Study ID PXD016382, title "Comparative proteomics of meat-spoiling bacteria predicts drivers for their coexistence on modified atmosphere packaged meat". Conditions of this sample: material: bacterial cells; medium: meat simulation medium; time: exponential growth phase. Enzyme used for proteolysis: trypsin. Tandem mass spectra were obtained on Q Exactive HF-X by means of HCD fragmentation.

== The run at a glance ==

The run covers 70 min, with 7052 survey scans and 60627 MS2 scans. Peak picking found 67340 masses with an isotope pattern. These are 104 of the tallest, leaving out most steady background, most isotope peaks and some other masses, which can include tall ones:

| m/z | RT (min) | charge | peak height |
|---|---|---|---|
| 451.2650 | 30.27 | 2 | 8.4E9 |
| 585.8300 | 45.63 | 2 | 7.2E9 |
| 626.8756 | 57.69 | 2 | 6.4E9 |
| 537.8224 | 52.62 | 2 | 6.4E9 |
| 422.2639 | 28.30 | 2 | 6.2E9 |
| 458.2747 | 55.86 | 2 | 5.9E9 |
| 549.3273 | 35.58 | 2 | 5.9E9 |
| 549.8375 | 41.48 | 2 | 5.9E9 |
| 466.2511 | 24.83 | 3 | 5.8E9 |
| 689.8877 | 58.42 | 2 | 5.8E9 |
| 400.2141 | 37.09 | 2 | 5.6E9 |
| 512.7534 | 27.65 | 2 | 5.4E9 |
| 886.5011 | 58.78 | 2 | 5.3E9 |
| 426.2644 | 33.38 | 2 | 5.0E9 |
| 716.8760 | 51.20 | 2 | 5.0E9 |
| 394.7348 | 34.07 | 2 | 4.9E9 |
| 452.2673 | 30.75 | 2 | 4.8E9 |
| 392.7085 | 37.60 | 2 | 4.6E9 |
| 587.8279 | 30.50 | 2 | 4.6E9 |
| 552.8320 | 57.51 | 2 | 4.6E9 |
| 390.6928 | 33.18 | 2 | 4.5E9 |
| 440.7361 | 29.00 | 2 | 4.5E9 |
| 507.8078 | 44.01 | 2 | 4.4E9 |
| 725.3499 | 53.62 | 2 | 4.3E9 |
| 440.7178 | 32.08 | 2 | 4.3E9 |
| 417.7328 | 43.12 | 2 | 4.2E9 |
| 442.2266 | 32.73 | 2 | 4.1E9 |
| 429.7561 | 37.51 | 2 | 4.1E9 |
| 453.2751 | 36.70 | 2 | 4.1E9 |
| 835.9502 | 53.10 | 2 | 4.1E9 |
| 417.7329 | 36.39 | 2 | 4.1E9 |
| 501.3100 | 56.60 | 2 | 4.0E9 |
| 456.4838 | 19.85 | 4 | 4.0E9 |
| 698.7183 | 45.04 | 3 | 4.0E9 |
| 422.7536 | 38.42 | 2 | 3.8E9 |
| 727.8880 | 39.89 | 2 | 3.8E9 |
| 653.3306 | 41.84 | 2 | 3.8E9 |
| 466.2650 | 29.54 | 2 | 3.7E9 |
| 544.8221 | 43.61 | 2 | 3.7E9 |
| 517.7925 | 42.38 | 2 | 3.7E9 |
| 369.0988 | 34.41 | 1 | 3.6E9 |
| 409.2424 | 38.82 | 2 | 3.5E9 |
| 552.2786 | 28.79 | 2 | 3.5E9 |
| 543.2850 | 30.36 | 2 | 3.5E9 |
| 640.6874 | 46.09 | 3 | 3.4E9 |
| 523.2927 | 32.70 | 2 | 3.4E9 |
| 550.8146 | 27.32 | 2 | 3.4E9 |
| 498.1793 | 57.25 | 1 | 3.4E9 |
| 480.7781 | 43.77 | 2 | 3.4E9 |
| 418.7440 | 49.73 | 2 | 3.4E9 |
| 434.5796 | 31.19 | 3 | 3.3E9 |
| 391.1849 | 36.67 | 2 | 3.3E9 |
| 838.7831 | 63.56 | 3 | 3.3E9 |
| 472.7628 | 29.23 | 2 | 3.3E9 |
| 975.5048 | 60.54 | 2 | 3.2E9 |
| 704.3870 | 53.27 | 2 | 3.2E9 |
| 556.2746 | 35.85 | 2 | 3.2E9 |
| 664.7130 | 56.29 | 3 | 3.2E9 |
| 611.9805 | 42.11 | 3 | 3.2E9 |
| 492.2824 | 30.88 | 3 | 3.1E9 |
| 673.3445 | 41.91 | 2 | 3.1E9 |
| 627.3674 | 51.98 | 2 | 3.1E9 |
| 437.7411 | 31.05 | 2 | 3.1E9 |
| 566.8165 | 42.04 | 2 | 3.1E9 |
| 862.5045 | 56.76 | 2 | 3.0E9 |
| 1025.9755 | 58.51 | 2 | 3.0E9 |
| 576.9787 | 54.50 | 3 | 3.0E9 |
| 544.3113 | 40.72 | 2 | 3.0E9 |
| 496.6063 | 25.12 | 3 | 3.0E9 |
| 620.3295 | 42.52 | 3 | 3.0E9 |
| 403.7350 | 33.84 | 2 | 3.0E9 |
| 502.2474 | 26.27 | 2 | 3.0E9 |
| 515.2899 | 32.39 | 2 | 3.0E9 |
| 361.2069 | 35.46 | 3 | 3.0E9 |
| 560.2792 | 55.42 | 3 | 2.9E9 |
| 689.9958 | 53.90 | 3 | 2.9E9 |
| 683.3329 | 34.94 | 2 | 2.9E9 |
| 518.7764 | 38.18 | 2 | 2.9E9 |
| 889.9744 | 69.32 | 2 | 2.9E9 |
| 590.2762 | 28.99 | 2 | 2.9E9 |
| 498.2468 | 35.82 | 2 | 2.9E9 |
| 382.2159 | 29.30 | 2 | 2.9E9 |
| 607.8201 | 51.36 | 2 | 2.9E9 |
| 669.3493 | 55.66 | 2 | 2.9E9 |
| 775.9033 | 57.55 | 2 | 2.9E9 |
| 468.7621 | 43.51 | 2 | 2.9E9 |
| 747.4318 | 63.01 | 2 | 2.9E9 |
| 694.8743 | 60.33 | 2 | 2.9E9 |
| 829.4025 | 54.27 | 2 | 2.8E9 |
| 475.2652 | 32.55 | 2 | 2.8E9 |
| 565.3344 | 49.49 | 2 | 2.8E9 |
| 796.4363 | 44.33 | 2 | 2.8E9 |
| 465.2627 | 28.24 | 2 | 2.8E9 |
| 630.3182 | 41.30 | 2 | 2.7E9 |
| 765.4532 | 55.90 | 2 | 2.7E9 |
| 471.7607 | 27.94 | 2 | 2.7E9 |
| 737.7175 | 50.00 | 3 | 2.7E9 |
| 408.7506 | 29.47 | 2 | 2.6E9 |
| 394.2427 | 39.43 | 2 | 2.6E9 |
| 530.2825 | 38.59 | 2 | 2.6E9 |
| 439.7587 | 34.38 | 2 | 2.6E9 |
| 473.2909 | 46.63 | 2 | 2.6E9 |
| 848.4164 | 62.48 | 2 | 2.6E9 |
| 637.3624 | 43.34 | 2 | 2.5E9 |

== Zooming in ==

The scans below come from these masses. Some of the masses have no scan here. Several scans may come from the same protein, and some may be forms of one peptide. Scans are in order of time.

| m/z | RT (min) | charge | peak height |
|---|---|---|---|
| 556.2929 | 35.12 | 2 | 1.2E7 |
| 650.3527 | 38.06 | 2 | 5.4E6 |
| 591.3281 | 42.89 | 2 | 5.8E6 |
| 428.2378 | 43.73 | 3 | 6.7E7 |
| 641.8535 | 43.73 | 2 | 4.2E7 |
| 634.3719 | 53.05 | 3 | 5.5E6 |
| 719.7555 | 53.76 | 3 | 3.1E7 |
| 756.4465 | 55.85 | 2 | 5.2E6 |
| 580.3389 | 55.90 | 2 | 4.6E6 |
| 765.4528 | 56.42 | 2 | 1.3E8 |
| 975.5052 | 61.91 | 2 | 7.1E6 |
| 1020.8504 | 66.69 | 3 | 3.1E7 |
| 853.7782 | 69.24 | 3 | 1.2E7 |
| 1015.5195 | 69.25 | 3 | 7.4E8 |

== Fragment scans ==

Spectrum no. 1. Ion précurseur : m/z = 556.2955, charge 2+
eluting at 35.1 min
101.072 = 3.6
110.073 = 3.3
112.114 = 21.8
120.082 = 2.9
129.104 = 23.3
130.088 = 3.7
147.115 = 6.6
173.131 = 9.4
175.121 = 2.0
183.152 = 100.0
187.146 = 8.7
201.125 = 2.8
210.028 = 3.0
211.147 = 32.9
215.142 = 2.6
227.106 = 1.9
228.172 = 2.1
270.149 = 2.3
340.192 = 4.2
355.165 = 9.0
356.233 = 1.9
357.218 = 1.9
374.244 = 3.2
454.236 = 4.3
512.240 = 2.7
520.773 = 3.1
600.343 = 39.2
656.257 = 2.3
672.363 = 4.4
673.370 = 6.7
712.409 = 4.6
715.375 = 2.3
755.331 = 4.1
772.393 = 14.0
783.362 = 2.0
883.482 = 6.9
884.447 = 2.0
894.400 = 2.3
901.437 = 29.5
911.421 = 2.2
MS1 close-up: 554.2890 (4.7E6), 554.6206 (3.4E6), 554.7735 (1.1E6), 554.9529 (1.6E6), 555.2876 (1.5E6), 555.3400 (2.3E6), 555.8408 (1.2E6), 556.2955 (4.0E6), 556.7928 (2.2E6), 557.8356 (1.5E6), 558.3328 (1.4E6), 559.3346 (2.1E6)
First choice: (+26.02)-ALEGDPEQVK
Confidence in the match: 0.85
Competing matches: something unlisted - 0.15
Protein: Elongation factor Tu (tuf, A0AB35FZS1)
Labelled peaks: 183.152 (a2), 600.343 (y5), 211.147 (b2), 901.437 (y8), 129.104 (y1-H2O), 772.393 (y7), 355.165 (int. PEQ), 147.115 (y1), 454.236 (int. PEQV), 340.192 (b3), 130.088 (y1-NH3), 101.072 (imm Q), 374.244 (y3), 512.240 (b5), 715.375 (y6), 228.172 (y2-H2O), 356.233 (y3-H2O), 357.218 (y3-NH3), 227.106 (int. PE)

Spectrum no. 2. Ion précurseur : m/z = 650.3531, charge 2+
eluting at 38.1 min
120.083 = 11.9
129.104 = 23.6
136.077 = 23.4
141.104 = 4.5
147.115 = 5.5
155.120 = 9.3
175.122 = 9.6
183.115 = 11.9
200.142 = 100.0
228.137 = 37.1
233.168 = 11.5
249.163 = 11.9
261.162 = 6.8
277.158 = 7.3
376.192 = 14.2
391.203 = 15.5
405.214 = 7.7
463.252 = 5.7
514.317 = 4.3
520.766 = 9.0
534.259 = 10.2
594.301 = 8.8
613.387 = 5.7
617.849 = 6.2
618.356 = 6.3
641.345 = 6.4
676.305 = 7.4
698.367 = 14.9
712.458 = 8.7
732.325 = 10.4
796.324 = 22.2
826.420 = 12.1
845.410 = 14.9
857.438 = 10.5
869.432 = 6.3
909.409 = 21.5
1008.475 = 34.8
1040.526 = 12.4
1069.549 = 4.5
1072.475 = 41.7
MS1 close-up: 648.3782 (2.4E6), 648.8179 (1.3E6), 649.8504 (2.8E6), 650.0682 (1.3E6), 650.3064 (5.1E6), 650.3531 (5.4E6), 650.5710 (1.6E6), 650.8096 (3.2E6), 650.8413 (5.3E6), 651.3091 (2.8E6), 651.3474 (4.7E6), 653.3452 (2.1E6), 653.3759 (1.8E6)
First choice: KTTVTGIEM(+15.99)FR as its M+1 isotope
Confidence in the match: 0.55
Competing matches: something unlisted - 0.45
Protein: Elongation factor Tu (tuf, A0AB35FZS1), if the peptide is right
Labelled peaks: 120.083 (imm F), 175.122 (y1), 869.432 (y7), 1069.549 (y9)

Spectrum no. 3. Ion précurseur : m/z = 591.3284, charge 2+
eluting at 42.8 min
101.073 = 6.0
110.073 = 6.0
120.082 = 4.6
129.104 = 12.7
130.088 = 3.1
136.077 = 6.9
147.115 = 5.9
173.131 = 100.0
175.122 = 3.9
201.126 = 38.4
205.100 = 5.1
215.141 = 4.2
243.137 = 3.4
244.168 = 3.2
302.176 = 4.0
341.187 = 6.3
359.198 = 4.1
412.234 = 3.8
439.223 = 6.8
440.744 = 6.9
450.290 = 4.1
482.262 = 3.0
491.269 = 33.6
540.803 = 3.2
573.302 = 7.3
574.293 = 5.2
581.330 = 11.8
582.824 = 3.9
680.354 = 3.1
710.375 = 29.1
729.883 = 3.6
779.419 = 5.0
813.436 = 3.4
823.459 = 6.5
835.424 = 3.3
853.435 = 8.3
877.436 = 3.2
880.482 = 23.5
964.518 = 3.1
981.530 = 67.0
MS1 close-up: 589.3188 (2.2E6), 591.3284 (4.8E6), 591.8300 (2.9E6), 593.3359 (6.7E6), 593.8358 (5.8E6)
First choice: TVTGIEMFRK
Confidence in the match: 0.99
Competing matches: none
Protein: Elongation factor Tu (tuf, A0AB35FZS1)
Labelled peaks: 173.131 (a2), 981.530 (y8), 201.126 (b2), 491.269 (y8^2), 710.375 (y5), 880.482 (y7), 129.104 (y1-H2O), 581.330 (y4), 440.744 (y7^2), 823.459 (y6), 341.187 (b4-H2O), 147.115 (y1), 120.082 (imm F), 215.141 (int. IE-CO), 450.290 (y3), 359.198 (b4), 302.176 (b3), 412.234 (y6^2), 243.137 (int. IE), 540.803 (y9^2), 130.088 (y1-NH3), 482.262 (y8-H2O^2)

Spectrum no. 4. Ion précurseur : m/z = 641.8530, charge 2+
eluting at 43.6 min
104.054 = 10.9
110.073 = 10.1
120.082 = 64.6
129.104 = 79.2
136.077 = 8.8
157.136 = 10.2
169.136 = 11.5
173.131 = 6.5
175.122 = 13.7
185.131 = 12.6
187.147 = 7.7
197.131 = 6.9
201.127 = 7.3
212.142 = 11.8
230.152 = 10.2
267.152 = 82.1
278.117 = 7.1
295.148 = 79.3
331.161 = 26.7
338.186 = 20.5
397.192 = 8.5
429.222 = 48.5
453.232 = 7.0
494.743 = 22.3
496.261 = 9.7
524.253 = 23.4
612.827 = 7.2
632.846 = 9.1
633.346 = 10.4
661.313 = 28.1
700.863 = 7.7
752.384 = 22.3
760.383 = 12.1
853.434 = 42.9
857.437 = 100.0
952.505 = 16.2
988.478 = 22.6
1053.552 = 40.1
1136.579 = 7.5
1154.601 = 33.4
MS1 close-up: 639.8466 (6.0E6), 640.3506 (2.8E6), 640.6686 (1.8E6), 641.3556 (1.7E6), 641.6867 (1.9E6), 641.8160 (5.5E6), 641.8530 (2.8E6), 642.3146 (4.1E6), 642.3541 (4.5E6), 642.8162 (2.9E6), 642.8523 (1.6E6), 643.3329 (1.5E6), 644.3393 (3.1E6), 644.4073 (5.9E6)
First choice: KTTVTGIEMFR
Confidence in the match: 0.99
Competing matches: none
Protein: Elongation factor Tu (tuf, A0AB35FZS1)
Labelled peaks: 120.082 (imm F), 853.434 (y7), 1053.552 (y9), 1154.601 (y10), 752.384 (y6), 952.505 (y8), 175.122 (y1), 212.142 (b2-H2O), 104.054 (imm M), 633.346 (parent-H2O^2 13C), 230.152 (b2), 632.846 (parent-H2O^2), 453.232 (y3)
Probably mixed in: FFMPVHGEYR (2+), giving 295.148 (b2), 338.186 (y2), 524.253 (y4), 661.313 (y5), 760.383 (y6), 857.437 (y7), 988.478 (y8)

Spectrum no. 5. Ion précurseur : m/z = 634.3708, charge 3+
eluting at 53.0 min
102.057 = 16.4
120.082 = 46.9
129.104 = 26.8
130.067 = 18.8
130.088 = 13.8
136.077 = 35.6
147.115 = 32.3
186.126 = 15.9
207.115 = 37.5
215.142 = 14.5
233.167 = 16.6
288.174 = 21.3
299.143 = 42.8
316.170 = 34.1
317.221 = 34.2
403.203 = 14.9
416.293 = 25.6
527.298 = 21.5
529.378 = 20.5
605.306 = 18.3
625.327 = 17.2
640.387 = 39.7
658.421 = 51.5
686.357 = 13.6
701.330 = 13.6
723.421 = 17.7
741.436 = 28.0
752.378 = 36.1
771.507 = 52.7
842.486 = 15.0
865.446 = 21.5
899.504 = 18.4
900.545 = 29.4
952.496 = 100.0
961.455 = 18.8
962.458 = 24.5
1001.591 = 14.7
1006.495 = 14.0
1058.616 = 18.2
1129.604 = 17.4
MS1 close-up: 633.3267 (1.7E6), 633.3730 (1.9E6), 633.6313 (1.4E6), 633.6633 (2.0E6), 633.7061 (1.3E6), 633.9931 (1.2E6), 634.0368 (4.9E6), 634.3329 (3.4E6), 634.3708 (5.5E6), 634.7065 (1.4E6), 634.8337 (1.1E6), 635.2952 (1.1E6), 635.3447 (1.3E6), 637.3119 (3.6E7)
First choice: VDRGVLTTGTEIEIVGLK as its M+1 isotope
Confidence in the match: 0.99
Competing matches: none
Protein: Elongation factor Tu (tuf, A0AB35FZS1)
Labelled peaks: 771.507 (y7), 658.421 (y6), 640.387 (b6), 317.221 (y3), 147.115 (y1), 900.545 (y8), 741.436 (b7), 129.104 (y1-H2O), 416.293 (y4), 527.298 (b5), 529.378 (y5), 899.504 (b9), 1058.616 (y10), 723.421 (b7-H2O), 1129.604 (b11), 102.057 (imm E), 842.486 (b8), 1001.591 (y9), 215.142 (int. LT), 130.088 (y1-NH3), 686.357 (b13^2)

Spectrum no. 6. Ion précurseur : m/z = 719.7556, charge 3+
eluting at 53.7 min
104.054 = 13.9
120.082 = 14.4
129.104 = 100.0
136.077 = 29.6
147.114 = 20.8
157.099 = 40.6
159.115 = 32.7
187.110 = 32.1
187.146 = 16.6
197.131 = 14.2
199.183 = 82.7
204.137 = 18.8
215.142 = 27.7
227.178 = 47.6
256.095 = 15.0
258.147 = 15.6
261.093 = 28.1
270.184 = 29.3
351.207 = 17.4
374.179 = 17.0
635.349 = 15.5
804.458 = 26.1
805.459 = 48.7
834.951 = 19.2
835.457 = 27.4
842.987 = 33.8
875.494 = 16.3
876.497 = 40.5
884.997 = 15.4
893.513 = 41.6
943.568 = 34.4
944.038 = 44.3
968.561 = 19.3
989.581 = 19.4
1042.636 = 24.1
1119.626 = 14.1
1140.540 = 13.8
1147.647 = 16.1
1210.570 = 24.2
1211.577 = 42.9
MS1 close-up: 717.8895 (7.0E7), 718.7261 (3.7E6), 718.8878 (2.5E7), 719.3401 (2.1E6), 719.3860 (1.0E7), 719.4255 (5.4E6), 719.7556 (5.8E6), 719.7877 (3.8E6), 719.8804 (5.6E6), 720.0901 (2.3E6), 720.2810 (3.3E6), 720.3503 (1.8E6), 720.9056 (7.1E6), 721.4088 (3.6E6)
First choice: GVLTTGTEIEIVGLKEQIQK as its M+1 isotope
Confidence in the match: 0.90
Competing matches: none
Protein: Elongation factor Tu (tuf, A0AB35FZS1)
Labelled peaks: 129.104 (a2), 944.038 (y17^2), 893.513 (y16^2), 157.099 (b2), 943.568 (y8), 842.987 (y15^2), 270.184 (b3), 1042.636 (y9), 147.114 (y1), 258.147 (y2-NH3), 884.997 (b17^2)

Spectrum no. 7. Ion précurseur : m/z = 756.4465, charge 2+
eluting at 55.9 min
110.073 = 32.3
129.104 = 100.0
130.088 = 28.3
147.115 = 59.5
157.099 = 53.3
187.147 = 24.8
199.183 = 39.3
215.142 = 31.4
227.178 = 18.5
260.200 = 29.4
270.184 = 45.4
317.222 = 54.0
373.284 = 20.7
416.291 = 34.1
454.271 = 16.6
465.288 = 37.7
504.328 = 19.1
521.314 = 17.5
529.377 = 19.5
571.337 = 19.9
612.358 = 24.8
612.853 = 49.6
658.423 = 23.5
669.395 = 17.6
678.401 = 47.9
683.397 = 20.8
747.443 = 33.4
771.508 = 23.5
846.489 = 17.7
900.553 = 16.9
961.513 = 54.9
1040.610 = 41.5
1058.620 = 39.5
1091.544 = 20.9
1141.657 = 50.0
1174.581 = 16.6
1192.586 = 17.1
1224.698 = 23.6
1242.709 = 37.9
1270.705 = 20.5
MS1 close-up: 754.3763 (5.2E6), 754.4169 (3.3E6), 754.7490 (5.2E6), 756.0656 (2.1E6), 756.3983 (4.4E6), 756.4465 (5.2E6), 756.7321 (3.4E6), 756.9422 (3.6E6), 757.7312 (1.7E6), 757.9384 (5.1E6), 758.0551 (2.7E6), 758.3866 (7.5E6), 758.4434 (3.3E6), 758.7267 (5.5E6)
First choice: GVLTTGT(-18.01)EIEIVGLK
Confidence in the match: 0.55
Competing matches: GVLTT(-18.01)GTEIEIVGLK - 0.30; something unlisted - 0.15
Too few site-determining ions to place the modification firmly.
Protein: Elongation factor Tu (tuf, A0AB35FZS1)
Labelled peaks, taking the likeliest candidate: 129.104 (a2), 147.115 (y1), 317.222 (y3), 157.099 (b2), 1141.657 (y11), 612.853 (y12-H2O^2), 678.401 (y13^2), 270.184 (b3), 1040.610 (y10), 1242.709 (y12), 416.291 (y4), 747.443 (parent-H2O^2), 215.142 (int. LT), 260.200 (y2), 130.088 (y1-NH3), 187.147 (int. LT-CO), 1224.698 (y12-H2O), 658.423 (y6), 771.508 (y7), 571.337 (y11^2), 529.377 (y5), 669.395 (y13-H2O^2), 900.553 (y8), 454.271 (b5-H2O)

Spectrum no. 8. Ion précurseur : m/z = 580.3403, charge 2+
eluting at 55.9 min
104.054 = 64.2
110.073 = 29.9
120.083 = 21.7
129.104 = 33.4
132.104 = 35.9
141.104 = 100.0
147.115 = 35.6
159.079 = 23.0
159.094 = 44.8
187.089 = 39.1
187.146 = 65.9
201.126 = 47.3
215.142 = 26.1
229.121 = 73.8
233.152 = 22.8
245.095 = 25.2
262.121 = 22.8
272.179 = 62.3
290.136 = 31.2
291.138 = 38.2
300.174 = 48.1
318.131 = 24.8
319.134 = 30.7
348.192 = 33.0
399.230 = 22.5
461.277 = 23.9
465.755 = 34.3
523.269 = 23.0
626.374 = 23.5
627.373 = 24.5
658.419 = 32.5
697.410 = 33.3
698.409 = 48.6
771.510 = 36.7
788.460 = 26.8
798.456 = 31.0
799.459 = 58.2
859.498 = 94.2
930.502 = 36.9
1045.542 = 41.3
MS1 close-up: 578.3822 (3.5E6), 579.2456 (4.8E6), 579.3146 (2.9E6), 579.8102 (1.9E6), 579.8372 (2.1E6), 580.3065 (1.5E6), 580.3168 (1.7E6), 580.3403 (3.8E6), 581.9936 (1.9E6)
First choice: LWADVLLSNK as its M+1 isotope
Confidence in the match: 0.85
Competing matches: something unlisted - 0.15
Protein: Prephenate dehydrogenase/arogenate dehydrogenase family protein (KII88_07770, A0AB35G0V2)
Labelled peaks: 859.498 (y8), 272.179 (a2), 300.174 (b2), 159.094 (imm W), 147.115 (y1), 129.104 (y1-H2O), 348.192 (y3), 788.460 (y7), 461.277 (y4), 399.230 (int. ADVL)

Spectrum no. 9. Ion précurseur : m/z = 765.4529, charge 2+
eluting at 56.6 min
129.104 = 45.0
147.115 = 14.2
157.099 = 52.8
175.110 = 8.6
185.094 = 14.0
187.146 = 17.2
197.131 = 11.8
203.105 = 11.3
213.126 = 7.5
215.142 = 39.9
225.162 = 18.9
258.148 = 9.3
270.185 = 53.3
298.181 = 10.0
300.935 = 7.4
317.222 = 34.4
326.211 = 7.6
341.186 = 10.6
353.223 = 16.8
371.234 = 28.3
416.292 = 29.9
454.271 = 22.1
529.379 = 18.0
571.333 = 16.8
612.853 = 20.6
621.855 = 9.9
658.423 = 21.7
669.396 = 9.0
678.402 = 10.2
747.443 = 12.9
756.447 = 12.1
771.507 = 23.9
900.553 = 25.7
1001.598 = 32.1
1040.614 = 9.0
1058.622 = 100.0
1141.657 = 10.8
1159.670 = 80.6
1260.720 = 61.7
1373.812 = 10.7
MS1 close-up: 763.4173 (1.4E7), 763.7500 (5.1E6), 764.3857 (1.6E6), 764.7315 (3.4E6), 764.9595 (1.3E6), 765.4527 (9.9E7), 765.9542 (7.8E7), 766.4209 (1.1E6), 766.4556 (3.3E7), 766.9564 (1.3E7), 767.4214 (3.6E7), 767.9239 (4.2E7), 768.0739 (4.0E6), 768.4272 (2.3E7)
First choice: GVLTTGTEIEIVGLK
Confidence in the match: 0.99
Competing matches: none
Protein: Elongation factor Tu (tuf, A0AB35FZS1)
Labelled peaks: 1058.622 (y10), 1159.670 (y11), 1260.720 (y12), 270.185 (b3), 157.099 (b2), 129.104 (a2), 215.142 (int. LT), 317.222 (y3), 1001.598 (y9), 416.292 (y4), 371.234 (b4), 900.553 (y8), 771.507 (y7), 454.271 (b5-H2O), 658.423 (y6), 529.379 (y5), 187.146 (int. LT-CO), 353.223 (b4-H2O), 571.333 (y11-H2O^2), 147.115 (y1), 185.094 (int. TT-H2O), 756.447 (parent-H2O^2), 197.131 (int. LT-H2O), 203.105 (int. TT), 1141.657 (y11-H2O), 1373.812 (y13), 678.402 (y13-H2O^2), 621.855 (y12-H2O^2), 1040.614 (y10-H2O), 175.110 (int. TT-CO)

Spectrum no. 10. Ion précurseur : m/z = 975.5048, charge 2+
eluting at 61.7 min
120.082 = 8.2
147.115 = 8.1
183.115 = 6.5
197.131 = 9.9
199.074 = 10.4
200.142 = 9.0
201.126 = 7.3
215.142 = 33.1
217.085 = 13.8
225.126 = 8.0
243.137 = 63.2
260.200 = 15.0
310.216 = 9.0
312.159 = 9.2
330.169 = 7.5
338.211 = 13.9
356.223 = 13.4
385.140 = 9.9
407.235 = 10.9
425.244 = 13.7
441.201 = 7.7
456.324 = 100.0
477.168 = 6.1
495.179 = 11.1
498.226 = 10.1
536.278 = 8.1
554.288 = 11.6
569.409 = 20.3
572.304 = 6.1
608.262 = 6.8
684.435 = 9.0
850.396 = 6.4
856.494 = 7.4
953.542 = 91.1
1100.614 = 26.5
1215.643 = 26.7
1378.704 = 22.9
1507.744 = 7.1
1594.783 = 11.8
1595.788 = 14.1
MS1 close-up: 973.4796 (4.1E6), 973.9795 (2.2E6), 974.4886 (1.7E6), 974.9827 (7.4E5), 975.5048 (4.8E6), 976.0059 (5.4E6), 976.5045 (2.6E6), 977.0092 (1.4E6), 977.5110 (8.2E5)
First choice: ELLSEYDFPGDDIPVLK
Confidence in the match: 0.99
Competing matches: none
Protein: Elongation factor Tu (tuf, A0AB35FZS1)
Labelled peaks: 456.324 (y4), 953.542 (y9), 243.137 (b2), 215.142 (a2), 1215.643 (y11), 1100.614 (y10), 1378.704 (y12), 569.409 (y5), 260.200 (y2), 1595.788 (y14 13C), 338.211 (b3-H2O), 217.085 (int. SE), 425.244 (b4-H2O), 356.223 (b3), 1594.783 (y14), 554.288 (b5-H2O), 495.179 (int. SEYD), 199.074 (int. SE-H2O), 498.226 (int. PGDDI), 385.140 (int. PGDD), 197.131 (int. PV), 312.159 (int. LSE-H2O), 684.435 (y6), 310.216 (int. IPV), 120.082 (imm F), 147.115 (y1), 225.126 (b2-H2O), 441.201 (int. DDIP), 330.169 (int. LSE), 856.494 (y8), 201.126 (int. LS), 1507.744 (y13), 183.115 (int. LS-H2O), 850.396 (b7), 572.304 (b5)

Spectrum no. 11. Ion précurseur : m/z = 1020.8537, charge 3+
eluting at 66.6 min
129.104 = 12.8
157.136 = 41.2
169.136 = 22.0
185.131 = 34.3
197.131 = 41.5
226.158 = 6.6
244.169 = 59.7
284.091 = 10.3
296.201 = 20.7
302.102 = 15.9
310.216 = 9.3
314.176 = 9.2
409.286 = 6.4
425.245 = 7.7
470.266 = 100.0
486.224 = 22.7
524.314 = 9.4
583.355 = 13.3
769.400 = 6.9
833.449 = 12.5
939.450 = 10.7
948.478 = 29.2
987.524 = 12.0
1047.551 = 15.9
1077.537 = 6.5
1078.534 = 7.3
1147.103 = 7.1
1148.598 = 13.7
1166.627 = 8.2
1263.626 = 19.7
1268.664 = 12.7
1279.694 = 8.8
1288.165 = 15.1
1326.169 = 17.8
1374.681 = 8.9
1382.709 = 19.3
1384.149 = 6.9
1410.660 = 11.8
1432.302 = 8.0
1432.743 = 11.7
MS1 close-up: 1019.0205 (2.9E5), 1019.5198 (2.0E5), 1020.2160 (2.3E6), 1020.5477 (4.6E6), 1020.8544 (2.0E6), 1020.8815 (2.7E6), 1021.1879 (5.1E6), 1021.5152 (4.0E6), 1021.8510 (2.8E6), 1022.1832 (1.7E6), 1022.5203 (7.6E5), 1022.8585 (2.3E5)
First choice: ALEGDPEQVKVIEELM(+15.99)DTVDSYIPEPK
Confidence in the match: 0.99
Competing matches: none
Protein: Elongation factor Tu (tuf, A0AB35FZS1)
Labelled peaks: 470.266 (y4), 244.169 (y2), 157.136 (a2), 185.131 (b2), 948.478 (y8), 486.224 (b5), 1263.626 (y11), 1047.551 (y9), 302.102 (int. EGD), 1288.165 (y22^2), 1148.598 (y10), 583.355 (y5), 129.104 (y1-H2O), 833.449 (y7), 1410.660 (y12), 939.450 (b9), 284.091 (int. EGD-H2O), 314.176 (b3), 1279.694 (b12), 1166.627 (b11), 769.400 (b14^2), 226.158 (y2-H2O)
Probably mixed in: VPVIDGSVTELTATLEKEVTVDEVNAAMK (3+), giving 197.131 (b2), 296.201 (b3), 409.286 (b4), 524.314 (b5), 1077.537 (y10)

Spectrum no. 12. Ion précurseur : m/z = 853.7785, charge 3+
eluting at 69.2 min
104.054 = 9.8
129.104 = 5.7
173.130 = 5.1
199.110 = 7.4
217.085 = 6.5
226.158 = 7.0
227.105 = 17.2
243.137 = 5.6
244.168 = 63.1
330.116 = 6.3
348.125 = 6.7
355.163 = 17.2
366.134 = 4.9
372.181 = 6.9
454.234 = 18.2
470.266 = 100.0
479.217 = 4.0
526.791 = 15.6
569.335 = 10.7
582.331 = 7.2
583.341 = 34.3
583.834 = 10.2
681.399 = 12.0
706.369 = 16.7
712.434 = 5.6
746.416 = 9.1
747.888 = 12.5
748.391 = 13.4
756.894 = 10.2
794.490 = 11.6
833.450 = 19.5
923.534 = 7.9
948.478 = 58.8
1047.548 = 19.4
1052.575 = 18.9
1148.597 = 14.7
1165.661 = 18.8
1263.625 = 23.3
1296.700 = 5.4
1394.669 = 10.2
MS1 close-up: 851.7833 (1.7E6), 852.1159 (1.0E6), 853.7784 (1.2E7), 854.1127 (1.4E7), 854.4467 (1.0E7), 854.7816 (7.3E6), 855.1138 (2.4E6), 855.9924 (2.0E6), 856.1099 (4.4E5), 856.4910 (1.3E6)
Against scan 11, this peptide measures about 501.23 Da lighter. Shared peaks include scan 11's y2, y4, y7, y8, y9, y10 and y11.
First choice: PEQVKVIEELMDTVDSYIPEPK
Confidence in the match: 0.99
Competing matches: none
Protein: Elongation factor Tu (tuf, A0AB35FZS1)
Labelled peaks: 470.266 (y4), 244.168 (y2), 948.478 (y8), 1263.625 (y11), 833.450 (y7), 1047.548 (y9), 1052.575 (b9), 1165.661 (b10), 454.234 (b4), 227.105 (b2), 355.163 (b3), 706.369 (b12^2), 526.791 (b9^2), 1148.597 (y10), 748.391 (b13-H2O^2 13C), 747.888 (b13-H2O^2), 681.399 (b6), 794.490 (b7), 1394.669 (y12), 756.894 (b13^2), 104.054 (imm M), 746.416 (y6), 923.534 (b8), 199.110 (a2), 582.331 (b5), 226.158 (y2-H2O), 372.181 (int. IEE), 348.125 (int. MDT), 217.085 (int. DT), 330.116 (int. MDT-H2O), 129.104 (y1-H2O), 243.137 (int. IE), 1296.700 (b11), 366.134 (int. DSY), 479.217 (int. DSYI)

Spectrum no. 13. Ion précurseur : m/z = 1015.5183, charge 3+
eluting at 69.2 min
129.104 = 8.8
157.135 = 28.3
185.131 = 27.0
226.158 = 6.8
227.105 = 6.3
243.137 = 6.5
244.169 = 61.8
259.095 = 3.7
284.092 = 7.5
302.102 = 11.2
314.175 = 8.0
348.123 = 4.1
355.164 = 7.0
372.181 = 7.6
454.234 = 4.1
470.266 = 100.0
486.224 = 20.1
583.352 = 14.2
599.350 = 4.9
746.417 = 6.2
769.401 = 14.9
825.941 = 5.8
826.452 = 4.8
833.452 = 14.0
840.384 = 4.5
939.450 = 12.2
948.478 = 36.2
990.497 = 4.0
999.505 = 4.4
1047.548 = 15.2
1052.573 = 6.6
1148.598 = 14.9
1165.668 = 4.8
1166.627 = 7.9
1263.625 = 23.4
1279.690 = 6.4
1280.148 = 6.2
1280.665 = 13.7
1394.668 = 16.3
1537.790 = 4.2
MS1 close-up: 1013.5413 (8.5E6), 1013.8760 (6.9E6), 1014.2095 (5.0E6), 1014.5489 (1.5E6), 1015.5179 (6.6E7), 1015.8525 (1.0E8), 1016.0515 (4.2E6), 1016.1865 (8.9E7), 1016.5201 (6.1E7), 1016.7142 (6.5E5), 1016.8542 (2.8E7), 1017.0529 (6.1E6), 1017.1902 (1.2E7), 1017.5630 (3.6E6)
Relative to scan 11, the neutral mass is about 16.01 Da lighter. The peaks in common include that scan's y2, y4, y5, y7, y8, y9, y10 and y11. Shifted by that mass: scan 11's y12 to 1394.668.
First choice: ALEGDPEQVKVIEELMDTVDSYIPEPK
Confidence in the match: 0.99
Competing matches: none
Protein: Elongation factor Tu (tuf, A0AB35FZS1)
Labelled peaks: 470.266 (y4), 244.169 (y2), 948.478 (y8), 157.135 (a2), 185.131 (b2), 1263.625 (y11), 486.224 (b5), 1394.668 (y12), 1047.548 (y9), 769.401 (b14^2), 1148.598 (y10), 583.352 (y5), 833.452 (y7), 939.450 (b9), 302.102 (int. EGD), 129.104 (y1-H2O), 314.175 (b3), 1166.627 (b11), 372.181 (int. IEE), 284.092 (int. EGD-H2O), 355.164 (int. PEQ), 226.158 (y2-H2O), 243.137 (int. LE), 227.105 (int. PE), 746.417 (y6), 825.941 (b15^2), 840.384 (b8), 999.505 (b18^2), 1537.790 (b14), 454.234 (int. PEQV), 990.497 (b18-H2O^2), 259.095 (int. EE)

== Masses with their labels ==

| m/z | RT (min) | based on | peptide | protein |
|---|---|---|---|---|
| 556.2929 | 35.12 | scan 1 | (+26.02)-ALEGDPEQVK | tuf |
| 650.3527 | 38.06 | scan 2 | KTTVTGIEM(+15.99)FR as its M+1 isotope (uncertain) | tuf, if the peptide is right |
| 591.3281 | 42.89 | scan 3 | TVTGIEMFRK | tuf |
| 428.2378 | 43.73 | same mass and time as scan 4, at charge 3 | KTTVTGIEMFR | tuf |
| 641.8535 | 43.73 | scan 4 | KTTVTGIEMFR | tuf |
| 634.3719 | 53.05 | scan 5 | VDRGVLTTGTEIEIVGLK as its M+1 isotope | tuf |
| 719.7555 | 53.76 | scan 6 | GVLTTGTEIEIVGLKEQIQK as its M+1 isotope | tuf |
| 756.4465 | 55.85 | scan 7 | GVLTTGT(-18.01)EIEIVGLK (site uncertain) | tuf |
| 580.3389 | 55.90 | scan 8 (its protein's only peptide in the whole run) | LWADVLLSNK as its M+1 isotope | Prephenate dehydrogenase/arogenate dehydrogenase family protein (A0AB35G0V2) (rests on one peptide) |
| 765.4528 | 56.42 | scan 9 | GVLTTGTEIEIVGLK | tuf |
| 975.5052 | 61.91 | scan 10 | ELLSEYDFPGDDIPVLK | tuf |
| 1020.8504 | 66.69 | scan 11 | ALEGDPEQVKVIEELM(+15.99)DTVDSYIPEPK | tuf |
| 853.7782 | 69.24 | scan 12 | PEQVKVIEELMDTVDSYIPEPK | tuf |
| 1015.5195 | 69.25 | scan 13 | ALEGDPEQVKVIEELMDTVDSYIPEPK | tuf |

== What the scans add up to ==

- Scans 1, 3, 4, 5, 6, 7, 9, 10, 11, 12 and 13: 9 peptides of Elongation factor Tu (tuf, A0AB35FZS1). These scans cover residues 156-172, 178-204 and 232-265 of its 395 residues. Scan 2 may belong here too.